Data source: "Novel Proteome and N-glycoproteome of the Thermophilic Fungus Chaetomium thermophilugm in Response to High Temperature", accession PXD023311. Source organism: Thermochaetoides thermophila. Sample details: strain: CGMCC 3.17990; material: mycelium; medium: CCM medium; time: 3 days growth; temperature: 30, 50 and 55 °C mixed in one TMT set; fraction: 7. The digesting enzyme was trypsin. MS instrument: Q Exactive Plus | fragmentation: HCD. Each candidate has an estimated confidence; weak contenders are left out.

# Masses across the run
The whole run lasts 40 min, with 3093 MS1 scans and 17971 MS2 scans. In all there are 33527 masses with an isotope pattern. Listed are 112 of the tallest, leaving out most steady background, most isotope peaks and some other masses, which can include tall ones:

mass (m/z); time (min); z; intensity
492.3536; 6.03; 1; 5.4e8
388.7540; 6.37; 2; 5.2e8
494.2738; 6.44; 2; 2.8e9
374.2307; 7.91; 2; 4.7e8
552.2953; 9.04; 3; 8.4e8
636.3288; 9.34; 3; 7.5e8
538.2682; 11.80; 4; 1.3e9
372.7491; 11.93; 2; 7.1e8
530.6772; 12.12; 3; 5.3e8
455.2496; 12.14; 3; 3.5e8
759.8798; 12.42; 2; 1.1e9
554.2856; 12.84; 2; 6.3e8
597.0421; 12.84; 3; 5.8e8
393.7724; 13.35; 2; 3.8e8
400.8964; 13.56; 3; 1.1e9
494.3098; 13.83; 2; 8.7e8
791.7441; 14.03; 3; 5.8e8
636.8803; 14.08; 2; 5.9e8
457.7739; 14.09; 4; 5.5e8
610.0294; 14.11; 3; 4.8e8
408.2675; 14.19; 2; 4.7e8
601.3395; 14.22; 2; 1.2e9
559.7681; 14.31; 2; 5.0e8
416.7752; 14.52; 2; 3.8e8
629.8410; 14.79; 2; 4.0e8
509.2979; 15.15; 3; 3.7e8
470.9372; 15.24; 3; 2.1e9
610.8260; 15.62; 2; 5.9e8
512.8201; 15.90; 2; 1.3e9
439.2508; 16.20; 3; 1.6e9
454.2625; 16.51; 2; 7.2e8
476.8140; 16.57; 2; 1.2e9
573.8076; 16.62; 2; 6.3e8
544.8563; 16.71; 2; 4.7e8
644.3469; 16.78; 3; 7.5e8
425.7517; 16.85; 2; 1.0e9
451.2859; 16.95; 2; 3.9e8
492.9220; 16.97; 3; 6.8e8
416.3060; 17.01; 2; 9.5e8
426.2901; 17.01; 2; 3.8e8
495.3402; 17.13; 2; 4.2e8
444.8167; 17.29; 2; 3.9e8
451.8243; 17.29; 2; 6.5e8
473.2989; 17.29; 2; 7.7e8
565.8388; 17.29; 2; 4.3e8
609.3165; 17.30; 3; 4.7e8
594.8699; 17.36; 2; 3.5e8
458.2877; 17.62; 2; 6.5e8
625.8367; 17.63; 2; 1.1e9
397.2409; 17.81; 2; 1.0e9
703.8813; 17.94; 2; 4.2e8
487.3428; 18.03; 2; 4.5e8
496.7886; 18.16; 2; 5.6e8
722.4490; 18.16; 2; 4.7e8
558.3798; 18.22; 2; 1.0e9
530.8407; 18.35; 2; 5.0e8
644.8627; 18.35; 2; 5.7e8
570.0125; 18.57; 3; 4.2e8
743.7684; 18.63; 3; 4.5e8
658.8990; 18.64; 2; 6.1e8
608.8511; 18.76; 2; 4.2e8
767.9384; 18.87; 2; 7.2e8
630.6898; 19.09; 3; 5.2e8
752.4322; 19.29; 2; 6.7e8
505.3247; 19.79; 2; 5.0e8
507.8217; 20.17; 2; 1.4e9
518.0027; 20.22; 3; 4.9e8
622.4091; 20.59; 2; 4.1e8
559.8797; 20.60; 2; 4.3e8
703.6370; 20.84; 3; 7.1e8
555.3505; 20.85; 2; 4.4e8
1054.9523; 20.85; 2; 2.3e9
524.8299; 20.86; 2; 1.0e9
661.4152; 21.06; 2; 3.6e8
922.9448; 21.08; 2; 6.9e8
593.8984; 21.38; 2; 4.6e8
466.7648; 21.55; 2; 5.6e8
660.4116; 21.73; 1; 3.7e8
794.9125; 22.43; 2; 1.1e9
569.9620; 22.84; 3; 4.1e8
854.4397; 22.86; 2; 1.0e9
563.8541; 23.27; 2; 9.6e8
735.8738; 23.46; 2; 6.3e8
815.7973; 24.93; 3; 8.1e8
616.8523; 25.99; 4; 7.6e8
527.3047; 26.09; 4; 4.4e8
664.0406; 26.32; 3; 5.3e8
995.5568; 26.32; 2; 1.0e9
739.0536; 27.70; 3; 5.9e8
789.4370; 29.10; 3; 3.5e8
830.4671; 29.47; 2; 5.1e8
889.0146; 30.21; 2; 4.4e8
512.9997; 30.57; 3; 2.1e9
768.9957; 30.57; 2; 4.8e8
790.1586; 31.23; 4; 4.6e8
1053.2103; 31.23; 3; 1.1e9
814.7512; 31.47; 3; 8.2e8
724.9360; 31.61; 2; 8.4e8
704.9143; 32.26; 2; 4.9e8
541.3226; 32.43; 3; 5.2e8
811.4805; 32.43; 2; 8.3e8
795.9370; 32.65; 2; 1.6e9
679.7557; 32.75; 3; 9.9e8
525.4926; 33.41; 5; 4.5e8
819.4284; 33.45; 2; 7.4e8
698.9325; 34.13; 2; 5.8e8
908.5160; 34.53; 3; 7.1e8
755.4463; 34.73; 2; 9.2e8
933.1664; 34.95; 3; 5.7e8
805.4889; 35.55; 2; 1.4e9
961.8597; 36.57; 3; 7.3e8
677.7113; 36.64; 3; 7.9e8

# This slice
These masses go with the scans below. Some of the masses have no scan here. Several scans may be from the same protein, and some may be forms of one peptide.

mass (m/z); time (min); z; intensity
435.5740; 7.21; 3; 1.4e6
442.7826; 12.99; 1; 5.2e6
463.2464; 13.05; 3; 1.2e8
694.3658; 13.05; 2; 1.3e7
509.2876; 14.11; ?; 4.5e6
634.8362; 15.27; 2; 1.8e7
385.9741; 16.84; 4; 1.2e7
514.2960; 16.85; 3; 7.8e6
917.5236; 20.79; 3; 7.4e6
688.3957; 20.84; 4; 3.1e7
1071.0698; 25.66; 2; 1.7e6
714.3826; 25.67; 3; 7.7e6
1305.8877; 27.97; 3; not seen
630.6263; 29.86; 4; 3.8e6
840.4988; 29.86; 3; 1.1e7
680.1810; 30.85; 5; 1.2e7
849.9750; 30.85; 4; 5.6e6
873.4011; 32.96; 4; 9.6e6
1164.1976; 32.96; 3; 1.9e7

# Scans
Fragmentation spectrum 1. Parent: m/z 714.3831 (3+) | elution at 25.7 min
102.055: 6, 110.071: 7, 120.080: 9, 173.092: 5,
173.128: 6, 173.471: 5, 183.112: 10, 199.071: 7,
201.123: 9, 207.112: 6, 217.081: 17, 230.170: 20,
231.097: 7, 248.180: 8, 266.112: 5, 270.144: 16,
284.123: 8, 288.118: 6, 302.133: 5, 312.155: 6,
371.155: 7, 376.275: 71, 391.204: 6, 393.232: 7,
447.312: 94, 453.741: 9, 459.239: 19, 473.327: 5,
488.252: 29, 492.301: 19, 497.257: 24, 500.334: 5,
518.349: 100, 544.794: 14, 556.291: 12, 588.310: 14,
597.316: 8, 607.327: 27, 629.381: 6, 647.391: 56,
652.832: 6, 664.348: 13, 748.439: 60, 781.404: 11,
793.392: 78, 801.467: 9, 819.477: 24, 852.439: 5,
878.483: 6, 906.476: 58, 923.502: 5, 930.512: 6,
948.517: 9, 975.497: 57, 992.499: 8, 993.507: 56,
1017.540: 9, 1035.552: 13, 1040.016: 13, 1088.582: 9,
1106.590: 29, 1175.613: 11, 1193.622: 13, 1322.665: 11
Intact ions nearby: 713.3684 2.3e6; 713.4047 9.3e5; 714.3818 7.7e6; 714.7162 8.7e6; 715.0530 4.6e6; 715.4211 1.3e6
Fragment assignments: 102.055 is immonium E, 173.092 is internal AT, 173.128 is internal LS-CO, 183.112 is internal LS-H2O, 199.071 is internal SE-H2O, 201.123 is internal LS, 217.081 is internal SE, 230.170 is intact tag, 231.097 is internal TE, 284.123 is internal EAT-H2O, 288.118 is internal SEA, 302.133 is internal EAT, 376.275 is y1+, 393.232 is b1+, 447.312 is y2+, 492.301 is b2+, 518.349 is y3+, 607.327 is b3+, 629.381 is y4-H2O+, 647.391 is y4+, 664.348 is b4+, 748.439 is y5+, 793.392 is b5+, 801.467 is y6-H2O+, 819.477 is y6+, 878.483 is a6+, 906.476 is b6+, 930.512 is y7-H2O+, 948.517 is y7+, 975.497 is b7-H2O+, 993.507 is b7+, 1017.540 is y8-H2O+, 1035.552 is y8+, 1088.582 is b8-H2O+, 1106.590 is b8+, 1175.613 is b9-H2O+, 1193.622 is b9+, 1322.665 is b10+
Proposed peptides:
1. (+229.16)-YVN(+0.98)GELSLSEATEAAK(+229.16) (0.99)
Protein: protein disulfide-isomerase (CTHT_0065740, G0SGB6, Chaetomium thermophilum)

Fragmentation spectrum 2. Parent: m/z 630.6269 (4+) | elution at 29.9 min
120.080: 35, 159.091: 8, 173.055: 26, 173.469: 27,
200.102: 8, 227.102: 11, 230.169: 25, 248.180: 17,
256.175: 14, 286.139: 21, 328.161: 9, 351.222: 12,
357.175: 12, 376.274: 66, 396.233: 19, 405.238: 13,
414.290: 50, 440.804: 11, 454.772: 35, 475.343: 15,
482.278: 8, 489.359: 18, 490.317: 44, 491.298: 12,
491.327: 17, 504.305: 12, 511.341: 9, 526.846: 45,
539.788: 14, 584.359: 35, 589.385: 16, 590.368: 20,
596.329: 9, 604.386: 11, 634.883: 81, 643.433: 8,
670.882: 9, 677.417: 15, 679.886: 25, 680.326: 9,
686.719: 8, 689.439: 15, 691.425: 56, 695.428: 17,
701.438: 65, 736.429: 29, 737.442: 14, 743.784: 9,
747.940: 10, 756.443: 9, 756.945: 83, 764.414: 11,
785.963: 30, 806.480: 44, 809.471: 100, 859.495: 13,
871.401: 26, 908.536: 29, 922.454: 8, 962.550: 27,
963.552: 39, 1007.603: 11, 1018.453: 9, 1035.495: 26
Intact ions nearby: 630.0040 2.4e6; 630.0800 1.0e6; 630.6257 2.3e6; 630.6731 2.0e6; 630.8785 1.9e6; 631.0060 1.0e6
Fragment assignments: 120.080 is immonium F, 230.169 is intact tag, 376.274 is y1+, 414.290 is b2+, 440.804 is y3++, 491.327 is y4++, 511.341 is b3+, 526.846 is y5++, 584.359 is y6++, 634.883 is y7++, 677.417 is b5-H2O+, 691.425 is y8++, 695.428 is b5+, 747.940 is y9-H2O++, 756.945 is y9++, 806.480 is y10++, 809.471 is b6+, 908.536 is b7+, 1007.603 is b8+
Proposed peptides:
1. (+229.16)-LAPPSNVVMLTDATFK(+229.16)K(+229.16) (0.99)
Protein: protein disulfide-isomerase (CTHT_0065740, G0SGB6, Chaetomium thermophilum)

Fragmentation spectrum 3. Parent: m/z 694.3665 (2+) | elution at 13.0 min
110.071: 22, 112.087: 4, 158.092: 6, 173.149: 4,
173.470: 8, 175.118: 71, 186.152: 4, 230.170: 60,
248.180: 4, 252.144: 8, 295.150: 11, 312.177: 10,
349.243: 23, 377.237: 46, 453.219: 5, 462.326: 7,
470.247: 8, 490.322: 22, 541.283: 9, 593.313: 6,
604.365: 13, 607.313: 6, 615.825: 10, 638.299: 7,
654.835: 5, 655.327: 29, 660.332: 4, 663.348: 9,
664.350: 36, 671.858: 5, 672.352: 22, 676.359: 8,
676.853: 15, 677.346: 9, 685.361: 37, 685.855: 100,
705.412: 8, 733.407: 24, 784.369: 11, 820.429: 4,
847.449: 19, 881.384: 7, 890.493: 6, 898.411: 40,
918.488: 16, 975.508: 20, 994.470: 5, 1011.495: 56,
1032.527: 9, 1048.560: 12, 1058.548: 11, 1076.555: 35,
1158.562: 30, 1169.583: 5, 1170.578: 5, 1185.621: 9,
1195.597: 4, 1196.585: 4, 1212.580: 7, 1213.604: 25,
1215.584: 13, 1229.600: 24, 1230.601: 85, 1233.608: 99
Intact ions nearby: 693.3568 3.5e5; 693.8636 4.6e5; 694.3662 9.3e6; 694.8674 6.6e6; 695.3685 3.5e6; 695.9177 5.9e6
Fragment assignments: 110.071 is immonium H, 112.087 is immonium R-NH3, 158.092 is y1-NH3+, 175.118 is y1+, 230.170 is intact tag, 295.150 is y2-NH3+, 312.177 is y2+, 349.243 is a1+, 377.237 is b1+, 453.219 is y4-NH3+, 462.326 is a2+, 470.247 is y4+, 490.322 is b2+, 541.283 is y5+, 604.365 is b3+, 607.313 is b9++, 638.299 is y6-NH3+, 655.327 is y6+, 685.361 is p-H2O++, 685.855 is p-NH3++, 705.412 is a4+, 733.407 is b4+, 784.369 is y7+, 847.449 is b5+, 881.384 is y8-NH3+, 890.493 is a6+, 898.411 is y8+, 918.488 is b6+, 975.508 is b7+, 994.470 is y9-NH3+, 1011.495 is y9+, 1048.560 is a8+, 1058.548 is b8-H2O+, 1076.555 is b8+, 1185.621 is a9+, 1195.597 is b9-H2O+, 1196.585 is b9-NH3+, 1213.604 is b9+
Proposed peptides:
1. (+229.16)-FLNENAGTHR (0.99)
Protein: protein disulfide-isomerase (CTHT_0065740, G0SGB6, Chaetomium thermophilum)

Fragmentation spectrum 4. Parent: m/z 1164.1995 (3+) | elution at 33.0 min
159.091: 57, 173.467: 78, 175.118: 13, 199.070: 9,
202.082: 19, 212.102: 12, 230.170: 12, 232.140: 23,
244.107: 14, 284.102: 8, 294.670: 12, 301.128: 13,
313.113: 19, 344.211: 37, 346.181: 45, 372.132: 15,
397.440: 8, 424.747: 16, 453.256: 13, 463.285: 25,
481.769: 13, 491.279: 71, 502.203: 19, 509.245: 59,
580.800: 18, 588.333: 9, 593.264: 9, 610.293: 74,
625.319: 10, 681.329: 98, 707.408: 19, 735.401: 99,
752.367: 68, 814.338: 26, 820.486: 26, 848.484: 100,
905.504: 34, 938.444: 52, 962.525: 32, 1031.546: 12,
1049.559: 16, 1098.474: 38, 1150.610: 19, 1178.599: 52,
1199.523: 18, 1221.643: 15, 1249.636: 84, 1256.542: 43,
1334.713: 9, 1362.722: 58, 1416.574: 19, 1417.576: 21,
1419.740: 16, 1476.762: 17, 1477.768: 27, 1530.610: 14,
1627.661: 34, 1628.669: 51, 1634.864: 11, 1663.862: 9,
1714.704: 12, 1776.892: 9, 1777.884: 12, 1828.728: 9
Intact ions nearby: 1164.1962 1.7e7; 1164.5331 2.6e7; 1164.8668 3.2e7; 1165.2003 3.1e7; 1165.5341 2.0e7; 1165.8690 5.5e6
Fragment assignments: 159.091 is immonium W, 175.118 is y1+, 202.082 is internal NS, 212.102 is internal PN, 230.170 is intact tag, 232.140 is y2+, 244.107 is internal GW, 301.128 is internal WN, 344.211 is b1+, 346.181 is y3+, 372.132 is internal PNC(+57.02), 463.285 is a2+, 491.279 is b2+, 509.245 is y4+, 588.333 is b3+, 593.264 is y5-NH3+, 610.293 is y5+, 681.329 is y6+, 707.408 is a4+, 735.401 is b4+, 752.367 is y7+, 814.338 is y14++, 820.486 is a5+, 848.484 is b5+, 905.504 is b6+, 938.444 is y8+, 962.525 is b7+, 1031.546 is b8-H2O+, 1049.559 is b8+, 1098.474 is y9+, 1150.610 is a9+, 1178.599 is b9+, 1199.523 is y10+, 1221.643 is a10+, 1249.636 is b10+, 1256.542 is y11+, 1362.722 is b11+, 1416.574 is y12+, 1417.576 is y12+ iso1, 1419.740 is b12+, 1476.762 is b13+, 1477.768 is b13+ iso1, 1530.610 is y13+, 1627.661 is y14+, 1628.669 is y14+ iso1, 1714.704 is y15+, 1776.892 is b15+, 1777.884 is b15+ iso1, 1828.728 is y16+
Proposed peptides:
1. (+229.16)-NFPFIGGSEAIGGWNSPNC(+57.02)GTC(+57.02)WAATYNGR (0.99)
Protein: Uncharacterized protein (CTHT_0068470, G0SH28, Chaetomium thermophilum)

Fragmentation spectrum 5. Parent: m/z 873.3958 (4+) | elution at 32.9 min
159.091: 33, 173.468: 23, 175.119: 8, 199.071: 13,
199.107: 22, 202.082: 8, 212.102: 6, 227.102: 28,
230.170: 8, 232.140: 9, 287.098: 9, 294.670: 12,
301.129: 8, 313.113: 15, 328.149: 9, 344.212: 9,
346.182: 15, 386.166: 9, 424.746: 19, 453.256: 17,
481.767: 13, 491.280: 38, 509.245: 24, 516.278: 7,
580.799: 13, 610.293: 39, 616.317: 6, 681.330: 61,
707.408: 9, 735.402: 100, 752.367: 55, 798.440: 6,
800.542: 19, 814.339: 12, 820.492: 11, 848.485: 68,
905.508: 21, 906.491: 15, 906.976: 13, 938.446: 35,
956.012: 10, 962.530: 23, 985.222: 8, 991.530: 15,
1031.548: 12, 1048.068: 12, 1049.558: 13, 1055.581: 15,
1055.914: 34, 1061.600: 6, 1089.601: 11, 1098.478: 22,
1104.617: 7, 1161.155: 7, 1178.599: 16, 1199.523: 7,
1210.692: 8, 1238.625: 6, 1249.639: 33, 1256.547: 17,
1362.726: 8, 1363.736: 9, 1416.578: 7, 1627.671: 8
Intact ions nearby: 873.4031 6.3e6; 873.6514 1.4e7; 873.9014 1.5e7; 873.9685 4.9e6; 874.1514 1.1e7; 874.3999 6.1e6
Same neutral mass as scan 4, at another charge and at about the same time. The peaks in common include that scan's y7+, y8+, y9+, y10+, y11+, y12+, y14+ and y14++.
Fragment assignments: 159.091 is immonium W, 175.119 is y1+, 202.082 is internal NS, 212.102 is internal PN, 230.170 is intact tag, 232.140 is y2+, 301.129 is internal WN, 344.212 is b1+, 346.182 is y3+, 491.280 is b2+, 509.245 is y4+, 610.293 is y5+, 681.330 is y6+, 707.408 is a4+, 735.402 is b4+, 752.367 is y7+, 814.339 is y14++, 820.492 is a5+, 848.485 is b5+, 905.508 is b6+, 938.446 is y8+, 962.530 is b7+, 1031.548 is b8-H2O+, 1049.558 is b8+, 1098.478 is y9+, 1178.599 is b9+, 1199.523 is y10+, 1249.639 is b10+, 1256.547 is y11+, 1362.726 is b11+, 1363.736 is b11+ iso1, 1416.578 is y12+, 1627.671 is y14+
Proposed peptides:
1. (+229.16)-NFPFIGGSEAIGGWNSPNC(+57.02)GTC(+57.02)WAATYNGR (0.90)
Protein: Uncharacterized protein (CTHT_0068470, G0SH28, Chaetomium thermophilum)

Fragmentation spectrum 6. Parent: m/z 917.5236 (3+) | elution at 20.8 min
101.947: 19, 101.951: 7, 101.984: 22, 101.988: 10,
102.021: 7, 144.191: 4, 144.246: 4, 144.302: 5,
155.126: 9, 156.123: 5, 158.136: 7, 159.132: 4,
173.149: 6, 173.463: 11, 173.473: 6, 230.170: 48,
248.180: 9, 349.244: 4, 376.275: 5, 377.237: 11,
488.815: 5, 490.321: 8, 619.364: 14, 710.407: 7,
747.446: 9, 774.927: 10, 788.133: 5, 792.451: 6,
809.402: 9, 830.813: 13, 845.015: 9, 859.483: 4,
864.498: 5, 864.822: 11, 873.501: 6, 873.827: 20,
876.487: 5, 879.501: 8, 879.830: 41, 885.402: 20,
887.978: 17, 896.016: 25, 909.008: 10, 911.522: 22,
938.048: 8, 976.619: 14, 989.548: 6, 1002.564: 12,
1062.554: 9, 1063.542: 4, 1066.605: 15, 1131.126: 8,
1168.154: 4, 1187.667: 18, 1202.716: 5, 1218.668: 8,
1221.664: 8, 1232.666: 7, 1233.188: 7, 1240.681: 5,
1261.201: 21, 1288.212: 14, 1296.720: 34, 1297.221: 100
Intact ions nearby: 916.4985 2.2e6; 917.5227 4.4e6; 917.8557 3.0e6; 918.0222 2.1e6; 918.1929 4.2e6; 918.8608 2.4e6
Fragment assignments: 230.170 is intact tag, 349.244 is a1+, 377.237 is b1+, 488.815 is b4++, 490.321 is b2+, 619.364 is b3+, 710.407 is y8++, 747.446 is y4+, 774.927 is y9++, 845.015 is b8++, 876.487 is y5+, 887.978 is y11++, 911.522 is p-H2O+++, 938.048 is b10++, 976.619 is b4+, 1002.564 is b11++, 1062.554 is y7+, 1066.605 is y12++, 1131.126 is y13++, 1187.667 is y14++, 1202.716 is b6+
Proposed peptides:
1. (+229.16)-FLEK(+229.16)PEEK(+229.16)GEEK(+229.16)EEL (0.99)
Protein: protein disulfide-isomerase (CTHT_0065740, G0SGB6, Chaetomium thermophilum)

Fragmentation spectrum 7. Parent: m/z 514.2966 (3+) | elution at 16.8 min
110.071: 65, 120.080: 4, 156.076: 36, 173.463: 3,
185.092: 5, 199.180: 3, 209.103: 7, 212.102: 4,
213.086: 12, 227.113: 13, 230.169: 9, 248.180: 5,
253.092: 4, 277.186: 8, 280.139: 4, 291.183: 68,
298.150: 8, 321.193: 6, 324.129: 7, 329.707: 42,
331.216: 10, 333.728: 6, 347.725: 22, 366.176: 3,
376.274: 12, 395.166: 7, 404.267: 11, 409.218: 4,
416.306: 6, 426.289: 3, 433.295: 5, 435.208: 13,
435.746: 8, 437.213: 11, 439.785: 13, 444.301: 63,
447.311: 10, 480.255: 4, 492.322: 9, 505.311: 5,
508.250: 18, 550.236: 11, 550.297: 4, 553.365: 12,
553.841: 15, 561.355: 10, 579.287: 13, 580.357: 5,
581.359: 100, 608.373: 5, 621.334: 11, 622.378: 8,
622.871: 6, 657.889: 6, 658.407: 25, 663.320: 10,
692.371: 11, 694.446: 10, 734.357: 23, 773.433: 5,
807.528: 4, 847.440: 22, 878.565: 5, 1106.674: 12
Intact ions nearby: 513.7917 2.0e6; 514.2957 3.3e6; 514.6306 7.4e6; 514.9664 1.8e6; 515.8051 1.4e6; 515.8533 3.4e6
Fragment assignments: 110.071 is immonium H, 156.076 is y1+, 209.103 is y2-H2O+, 227.113 is y2+, 230.169 is intact tag, 253.092 is internal DH, 280.139 is y3-H2O+, 291.183 is b3++, 298.150 is y3+, 324.129 is internal DHA, 331.216 is b1+, 347.725 is b4++, 366.176 is internal IDH, 395.166 is internal DHAA, 404.267 is b5++, 416.306 is a2+, 426.289 is b2-H2O+, 435.208 is y4+, 437.213 is internal AIDH, 439.785 is b6++, 444.301 is b2+, 550.236 is y5+, 553.365 is a3+, 553.841 is b8++, 581.359 is b3+, 657.889 is b10++, 663.320 is y6+, 694.446 is b4+, 734.357 is y7+, 807.528 is b5+, 847.440 is y8+, 878.565 is b6+, 1106.674 is b8+
Proposed peptides:
1. (+229.16)-TIHILAIDHAAH (0.99)
Protein: Uncharacterized protein (CTHT_0068470, G0SH28, Chaetomium thermophilum)

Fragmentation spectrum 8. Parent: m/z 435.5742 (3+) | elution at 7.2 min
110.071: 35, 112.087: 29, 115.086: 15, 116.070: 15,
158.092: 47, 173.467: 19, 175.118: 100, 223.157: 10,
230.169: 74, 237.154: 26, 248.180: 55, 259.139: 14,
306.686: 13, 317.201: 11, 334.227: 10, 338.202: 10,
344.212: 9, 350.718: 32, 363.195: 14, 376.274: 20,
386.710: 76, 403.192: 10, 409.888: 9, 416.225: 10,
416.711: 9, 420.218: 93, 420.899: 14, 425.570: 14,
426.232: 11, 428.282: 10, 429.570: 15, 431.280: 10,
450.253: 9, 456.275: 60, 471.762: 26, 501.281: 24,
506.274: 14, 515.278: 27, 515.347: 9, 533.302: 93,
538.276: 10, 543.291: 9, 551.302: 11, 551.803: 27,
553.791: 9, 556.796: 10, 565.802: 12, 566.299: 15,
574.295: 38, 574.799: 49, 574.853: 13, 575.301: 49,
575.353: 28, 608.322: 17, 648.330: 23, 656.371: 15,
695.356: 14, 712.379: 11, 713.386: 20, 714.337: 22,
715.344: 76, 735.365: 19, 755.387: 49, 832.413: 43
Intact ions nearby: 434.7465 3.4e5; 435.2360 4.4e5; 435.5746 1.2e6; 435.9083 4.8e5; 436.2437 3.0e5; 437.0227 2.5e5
Fragment assignments: 112.087 is immonium R-NH3, 158.092 is y1-NH3+, 175.118 is y1+, 230.169 is intact tag, 237.154 is b2++, 259.139 is y2-NH3+, 317.201 is b1+, 363.195 is y3+, 386.710 is b5++, 403.192 is y4-NH3+, 416.711 is y8++, 420.218 is y4+, 429.570 is p-H2O+++, 456.275 is b2-NH3+, 471.762 is b7++, 506.274 is b8-H2O++, 515.278 is b8++, 533.302 is y5+, 556.796 is b9-H2O++, 565.802 is b9++, 566.299 is b9++ iso1, 648.330 is y6+, 735.365 is y7+, 755.387 is b5-NH3+, 832.413 is y8+
Proposed peptides:
1. (+229.16)-SRPSDLGSTR (0.99)
Protein: DH domain-containing protein (CTHT_0053690, G0SBI4, Chaetomium thermophilum)

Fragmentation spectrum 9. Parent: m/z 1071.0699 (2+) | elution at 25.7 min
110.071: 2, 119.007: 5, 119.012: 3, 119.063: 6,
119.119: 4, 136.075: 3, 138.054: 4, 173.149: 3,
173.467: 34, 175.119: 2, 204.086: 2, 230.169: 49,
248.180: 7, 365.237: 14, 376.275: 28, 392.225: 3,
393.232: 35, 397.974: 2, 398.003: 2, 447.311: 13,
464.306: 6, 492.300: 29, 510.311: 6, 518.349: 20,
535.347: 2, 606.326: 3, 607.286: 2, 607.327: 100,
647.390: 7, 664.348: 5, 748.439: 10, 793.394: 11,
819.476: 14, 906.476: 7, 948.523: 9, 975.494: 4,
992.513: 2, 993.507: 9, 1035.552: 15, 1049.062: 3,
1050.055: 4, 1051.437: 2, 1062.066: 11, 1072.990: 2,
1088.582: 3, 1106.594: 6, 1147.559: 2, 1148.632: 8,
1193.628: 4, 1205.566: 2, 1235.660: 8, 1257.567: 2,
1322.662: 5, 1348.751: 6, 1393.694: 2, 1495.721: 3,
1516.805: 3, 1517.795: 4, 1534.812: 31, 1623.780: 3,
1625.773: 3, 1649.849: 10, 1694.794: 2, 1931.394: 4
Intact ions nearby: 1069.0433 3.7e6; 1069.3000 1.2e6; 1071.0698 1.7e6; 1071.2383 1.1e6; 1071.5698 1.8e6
The same neutral mass as scan 1, at another charge and at about the same time. Shared peaks include that scan's y1+, y2+, y3+, y4+, y5+, y6+, y7+ and y8+.
Fragment assignments: 136.075 is immonium Y, 230.169 is intact tag, 365.237 is a1+, 376.275 is y1+, 393.232 is b1+, 447.311 is y2+, 464.306 is a2+, 492.300 is b2+, 518.349 is y3+, 607.327 is b3+, 647.390 is y4+, 664.348 is b4+, 748.439 is y5+, 793.394 is b5+, 819.476 is y6+, 906.476 is b6+, 948.523 is y7+, 975.494 is b7-H2O+, 993.507 is b7+, 1035.552 is y8+, 1062.066 is p-H2O++, 1088.582 is b8-H2O+, 1106.594 is b8+, 1148.632 is y9+, 1193.628 is b9+, 1235.660 is y10+, 1322.662 is b10+, 1348.751 is y11+, 1393.694 is b11+, 1516.805 is y13-H2O+, 1517.795 is y13-NH3+, 1534.812 is y13+, 1623.780 is b13+, 1649.849 is y14+
Proposed peptides:
1. (+229.16)-YVN(+0.98)GELSLSEATEAAK(+229.16) (0.99)
Protein: protein disulfide-isomerase (CTHT_0065740, G0SGB6, Chaetomium thermophilum)

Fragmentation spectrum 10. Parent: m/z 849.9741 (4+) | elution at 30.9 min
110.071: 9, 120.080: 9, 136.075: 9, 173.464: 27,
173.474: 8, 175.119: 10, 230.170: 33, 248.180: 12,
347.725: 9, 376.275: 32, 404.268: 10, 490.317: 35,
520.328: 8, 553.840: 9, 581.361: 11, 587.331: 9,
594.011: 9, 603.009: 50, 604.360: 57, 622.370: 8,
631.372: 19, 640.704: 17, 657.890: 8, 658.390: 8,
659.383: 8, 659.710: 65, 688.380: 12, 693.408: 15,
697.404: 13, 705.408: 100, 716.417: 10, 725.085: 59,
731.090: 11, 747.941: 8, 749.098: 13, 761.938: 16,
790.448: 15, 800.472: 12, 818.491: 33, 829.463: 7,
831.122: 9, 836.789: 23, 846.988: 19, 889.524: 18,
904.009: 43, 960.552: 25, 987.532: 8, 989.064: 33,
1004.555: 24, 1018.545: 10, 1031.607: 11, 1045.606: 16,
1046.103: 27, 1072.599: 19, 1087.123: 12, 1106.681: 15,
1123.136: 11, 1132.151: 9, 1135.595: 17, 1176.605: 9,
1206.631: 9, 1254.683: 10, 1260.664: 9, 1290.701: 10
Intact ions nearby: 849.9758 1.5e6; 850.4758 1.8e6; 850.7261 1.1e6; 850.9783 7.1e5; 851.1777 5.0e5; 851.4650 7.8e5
Relative to scan 7, this peptide measures about 1856.00 Da heavier. The peaks in common include that scan's b3+, b4++, b5++, b8+, b8++ and b10++.
Fragment assignments: 110.071 is immonium H, 230.170 is intact tag, 347.725 is b4++, 376.275 is y1+, 404.268 is b5++, 490.317 is y2+, 553.840 is b8++, 581.361 is b3+, 587.331 is y3-NH3+, 603.009 is b15+++, 604.360 is y3+, 622.370 is b9++, 640.704 is b16+++, 657.890 is b10++, 658.390 is b10++ iso1, 659.710 is b17+++, 688.380 is y4-NH3+, 693.408 is b11++, 697.404 is b18+++, 705.408 is y4+, 731.090 is b19+++, 761.938 is b12++, 790.448 is b13++, 818.491 is y5+, 836.789 is b22+++, 846.988 is b14++, 889.524 is y6+, 904.009 is b15++, 960.552 is b16++, 987.532 is y7-NH3+, 989.064 is b17++, 1004.555 is y7+, 1045.606 is b18++, 1046.103 is b18++ iso1, 1087.123 is b19-H2O++, 1106.681 is b8+, 1123.136 is b20-NH3++, 1135.595 is y8+, 1206.631 is y9+, 1254.683 is b22++
Proposed peptides:
1. (+229.16)-TIHILAIDHAAHGLNIGLTAMN(+0.98)ALTNNK(+229.16) (0.99)
Protein: Uncharacterized protein (CTHT_0068470, G0SH28, Chaetomium thermophilum)

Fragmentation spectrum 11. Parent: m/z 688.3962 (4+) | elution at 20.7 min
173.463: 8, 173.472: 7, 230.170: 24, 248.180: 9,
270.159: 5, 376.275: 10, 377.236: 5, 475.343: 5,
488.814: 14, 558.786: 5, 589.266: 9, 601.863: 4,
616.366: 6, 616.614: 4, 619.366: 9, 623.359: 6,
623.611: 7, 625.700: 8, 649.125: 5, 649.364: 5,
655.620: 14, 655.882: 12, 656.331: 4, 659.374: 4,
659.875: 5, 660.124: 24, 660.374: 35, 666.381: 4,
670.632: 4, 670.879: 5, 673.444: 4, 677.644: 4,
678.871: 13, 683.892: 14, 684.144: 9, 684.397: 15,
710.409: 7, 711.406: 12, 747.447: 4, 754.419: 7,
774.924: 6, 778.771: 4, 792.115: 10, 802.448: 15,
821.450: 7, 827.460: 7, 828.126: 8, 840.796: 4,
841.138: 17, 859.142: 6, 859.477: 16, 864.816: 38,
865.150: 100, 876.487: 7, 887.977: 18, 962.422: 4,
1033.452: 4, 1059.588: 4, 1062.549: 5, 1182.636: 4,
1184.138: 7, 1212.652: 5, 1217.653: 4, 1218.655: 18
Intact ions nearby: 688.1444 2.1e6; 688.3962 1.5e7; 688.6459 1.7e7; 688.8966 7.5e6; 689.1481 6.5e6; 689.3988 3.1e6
The same neutral mass as scan 6, at another charge and at about the same time. Shared peaks include scan 6's b3+, b4++, y4+, y5+, y7+, y8++, y9++ and y11++.
Fragment assignments: 230.170 is intact tag, 377.236 is b1+, 488.814 is b4++, 601.863 is b6++, 619.366 is b3+, 625.700 is b10+++, 666.381 is b7++, 683.892 is p-H2O++++, 684.144 is p-NH3++++, 684.397 is p-NH3++++ iso1, 710.409 is y8++, 711.406 is y12+++, 747.447 is y4+, 754.419 is y13+++, 774.924 is y9++, 792.115 is y14+++, 876.487 is y5+, 887.977 is y11++, 1062.549 is y7+
Proposed peptides:
1. (+229.16)-FLEK(+229.16)PEEK(+229.16)GEEK(+229.16)EEL (0.99)
Protein: protein disulfide-isomerase (CTHT_0065740, G0SGB6, Chaetomium thermophilum)

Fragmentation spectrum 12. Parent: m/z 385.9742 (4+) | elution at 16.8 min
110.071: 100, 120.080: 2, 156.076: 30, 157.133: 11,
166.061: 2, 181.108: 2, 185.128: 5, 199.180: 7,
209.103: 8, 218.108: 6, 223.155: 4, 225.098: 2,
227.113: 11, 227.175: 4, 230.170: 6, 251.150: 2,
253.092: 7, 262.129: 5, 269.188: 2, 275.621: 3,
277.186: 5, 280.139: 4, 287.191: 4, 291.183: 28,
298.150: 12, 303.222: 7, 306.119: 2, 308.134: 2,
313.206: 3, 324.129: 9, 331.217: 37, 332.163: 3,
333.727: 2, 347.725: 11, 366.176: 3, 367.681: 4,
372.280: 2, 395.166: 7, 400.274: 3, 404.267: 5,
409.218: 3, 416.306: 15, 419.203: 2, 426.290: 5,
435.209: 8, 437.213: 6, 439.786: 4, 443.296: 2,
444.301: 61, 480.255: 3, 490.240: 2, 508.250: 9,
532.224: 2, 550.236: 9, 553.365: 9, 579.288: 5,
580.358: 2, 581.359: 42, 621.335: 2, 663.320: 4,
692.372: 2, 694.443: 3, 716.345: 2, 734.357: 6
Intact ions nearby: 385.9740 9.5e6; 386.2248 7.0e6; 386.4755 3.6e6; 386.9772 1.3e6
Same neutral mass as scan 7, in a different charge state and at about the same time. Recurring here: scan 7's b6++, y1+, y2+, y3+, y4+, y5+, y6+ and y7+.
Fragment assignments: 110.071 is immonium H, 156.076 is y1+, 157.133 is internal LA-CO, 185.128 is internal LA, 199.180 is internal IL-CO, 209.103 is y2-H2O+, 218.108 is y4++, 223.155 is internal IH-CO, 225.098 is internal DH-CO, 227.113 is y2+, 227.175 is internal IL, 230.170 is intact tag, 251.150 is internal IH, 253.092 is internal DH, 275.621 is y5++, 280.139 is y3-H2O+, 291.183 is b3++, 298.150 is y3+, 303.222 is a1+, 324.129 is internal DHA, 331.217 is b1+, 332.163 is y6++, 347.725 is b4++, 366.176 is internal IDH, 367.681 is y7++, 395.166 is internal DHAA, 404.267 is b5++, 416.306 is a2+, 426.290 is b2-H2O+, 435.209 is y4+, 437.213 is internal AIDH, 439.786 is b6++, 444.301 is b2+, 532.224 is y5-H2O+, 550.236 is y5+, 553.365 is a3+, 581.359 is b3+, 663.320 is y6+, 694.443 is b4+, 716.345 is y7-H2O+, 734.357 is y7+
Proposed peptides:
1. (+229.16)-TIHILAIDHAAH (0.99)
Protein: Uncharacterized protein (CTHT_0068470, G0SH28, Chaetomium thermophilum)

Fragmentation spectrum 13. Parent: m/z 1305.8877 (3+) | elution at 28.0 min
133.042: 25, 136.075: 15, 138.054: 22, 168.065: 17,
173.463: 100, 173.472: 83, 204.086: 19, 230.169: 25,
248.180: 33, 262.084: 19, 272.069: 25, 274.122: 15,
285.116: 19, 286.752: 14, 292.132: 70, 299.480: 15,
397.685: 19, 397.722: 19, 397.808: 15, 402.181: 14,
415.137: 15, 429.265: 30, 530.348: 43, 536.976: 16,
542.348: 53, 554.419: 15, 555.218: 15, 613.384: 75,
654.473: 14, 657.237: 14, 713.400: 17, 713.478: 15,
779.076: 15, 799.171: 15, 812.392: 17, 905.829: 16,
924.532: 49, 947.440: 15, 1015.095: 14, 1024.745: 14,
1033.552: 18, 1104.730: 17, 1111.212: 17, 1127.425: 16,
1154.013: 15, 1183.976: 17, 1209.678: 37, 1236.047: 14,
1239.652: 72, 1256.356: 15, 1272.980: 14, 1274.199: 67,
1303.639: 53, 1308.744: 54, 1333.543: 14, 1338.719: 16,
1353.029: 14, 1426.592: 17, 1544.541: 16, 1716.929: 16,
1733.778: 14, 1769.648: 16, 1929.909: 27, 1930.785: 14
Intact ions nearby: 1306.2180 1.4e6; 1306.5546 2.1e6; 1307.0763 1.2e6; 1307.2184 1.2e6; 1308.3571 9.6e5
Fragment assignments: no ion series assigned
Proposed peptides: none found
A peptide near this m/z would explain some peaks: (+229.16)-AGAIAPVDVWVPAGNTGM(+15.99)EPGK(+229.16), charge 2, m/z 1306.21; its peaks: 429.265 is b3+, 530.348 is y3+, 542.348 is b4+, 613.384 is b5+, 924.532 is b8+, 1209.678 is b10+, 1308.744 is b11+

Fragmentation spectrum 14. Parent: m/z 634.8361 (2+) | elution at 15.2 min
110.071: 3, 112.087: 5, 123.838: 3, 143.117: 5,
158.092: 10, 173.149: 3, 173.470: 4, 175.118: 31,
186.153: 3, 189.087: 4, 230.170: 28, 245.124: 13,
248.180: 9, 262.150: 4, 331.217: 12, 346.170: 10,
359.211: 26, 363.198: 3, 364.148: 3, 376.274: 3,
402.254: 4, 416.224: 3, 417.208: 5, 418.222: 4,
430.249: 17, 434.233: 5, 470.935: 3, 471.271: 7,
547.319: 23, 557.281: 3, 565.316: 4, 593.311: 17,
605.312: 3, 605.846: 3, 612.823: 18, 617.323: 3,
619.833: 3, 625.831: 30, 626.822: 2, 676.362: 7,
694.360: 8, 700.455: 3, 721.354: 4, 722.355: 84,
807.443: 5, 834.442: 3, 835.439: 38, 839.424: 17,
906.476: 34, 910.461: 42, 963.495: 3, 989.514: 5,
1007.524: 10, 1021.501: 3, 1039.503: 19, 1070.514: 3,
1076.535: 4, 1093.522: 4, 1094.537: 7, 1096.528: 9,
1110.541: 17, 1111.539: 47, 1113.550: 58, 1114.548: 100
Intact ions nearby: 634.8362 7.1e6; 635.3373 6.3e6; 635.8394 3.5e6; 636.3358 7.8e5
Fragment assignments: 112.087 is immonium R-NH3, 158.092 is y1-NH3+, 175.118 is y1+, 189.087 is internal TS, 230.170 is intact tag, 245.124 is y2-NH3+, 262.150 is y2+, 331.217 is a1+, 346.170 is y3-NH3+, 359.211 is b1+, 363.198 is y3+, 364.148 is internal AYE, 402.254 is a2+, 416.224 is y4-H2O+, 417.208 is y4-NH3+, 430.249 is b2+, 434.233 is y4+, 547.319 is y5+, 565.316 is a3+, 593.311 is b3+, 625.831 is p-H2O++, 676.362 is y6+, 694.360 is a4+, 722.355 is b4+, 807.443 is a5+, 835.439 is b5+, 839.424 is y7+, 906.476 is b6+, 910.461 is y8+, 989.514 is b7-H2O+, 1007.524 is b7+, 1076.535 is b8-H2O+
Proposed peptides:
1. (+229.16)-EAYEIATSR (0.99)
Protein: GPI-anchored wall transfer protein (CTHT_0073350, G0SHU0, Chaetomium thermophilum)

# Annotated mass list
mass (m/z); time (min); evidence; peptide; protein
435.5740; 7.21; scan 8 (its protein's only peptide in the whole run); (+229.16)-SRPSDLGSTR; DH domain-containing protein (G0SBI4) (rests on one peptide)
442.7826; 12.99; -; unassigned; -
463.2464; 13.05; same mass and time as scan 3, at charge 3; (+229.16)-FLNENAGTHR; protein disulfide-isomerase (G0SGB6)
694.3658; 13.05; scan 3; (+229.16)-FLNENAGTHR; protein disulfide-isomerase (G0SGB6)
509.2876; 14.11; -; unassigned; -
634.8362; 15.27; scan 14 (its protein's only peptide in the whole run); (+229.16)-EAYEIATSR; GPI-anchored wall transfer protein (G0SHU0) (rests on one peptide)
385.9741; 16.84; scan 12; (+229.16)-TIHILAIDHAAH; Uncharacterized protein (G0SH28)
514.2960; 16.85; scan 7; (+229.16)-TIHILAIDHAAH; Uncharacterized protein (G0SH28)
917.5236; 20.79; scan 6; (+229.16)-FLEK(+229.16)PEEK(+229.16)GEEK(+229.16)EEL; protein disulfide-isomerase (G0SGB6)
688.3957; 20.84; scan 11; (+229.16)-FLEK(+229.16)PEEK(+229.16)GEEK(+229.16)EEL; protein disulfide-isomerase (G0SGB6)
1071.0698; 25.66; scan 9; (+229.16)-YVN(+0.98)GELSLSEATEAAK(+229.16); protein disulfide-isomerase (G0SGB6)
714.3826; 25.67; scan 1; (+229.16)-YVN(+0.98)GELSLSEATEAAK(+229.16); protein disulfide-isomerase (G0SGB6)
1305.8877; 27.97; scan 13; unassigned; -
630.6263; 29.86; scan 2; (+229.16)-LAPPSNVVMLTDATFK(+229.16)K(+229.16); protein disulfide-isomerase (G0SGB6)
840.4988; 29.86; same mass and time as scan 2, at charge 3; (+229.16)-LAPPSNVVMLTDATFK(+229.16)K(+229.16); protein disulfide-isomerase (G0SGB6)
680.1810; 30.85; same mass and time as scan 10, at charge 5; (+229.16)-TIHILAIDHAAHGLNIGLTAMN(+0.98)ALTNNK(+229.16); Uncharacterized protein (G0SH28)
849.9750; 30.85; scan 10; (+229.16)-TIHILAIDHAAHGLNIGLTAMN(+0.98)ALTNNK(+229.16); Uncharacterized protein (G0SH28)
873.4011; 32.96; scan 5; (+229.16)-NFPFIGGSEAIGGWNSPNC(+57.02)GTC(+57.02)WAATYNGR; Uncharacterized protein (G0SH28)
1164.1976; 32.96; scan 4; (+229.16)-NFPFIGGSEAIGGWNSPNC(+57.02)GTC(+57.02)WAATYNGR; Uncharacterized protein (G0SH28)

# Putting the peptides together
- Scans 1, 2, 3, 6, 9 and 11: 4 peptides of protein disulfide-isomerase (CTHT_0065740, G0SGB6, Chaetomium thermophilum). These scans cover residues 137-153, 245-254, 277-292 and 358-372 of its 372 residues.
- Scans 4, 5, 7, 10 and 12: 3 peptides of Uncharacterized protein (CTHT_0068470, G0SH28, Chaetomium thermophilum). These scans cover residues 60-117 of its 138 residues.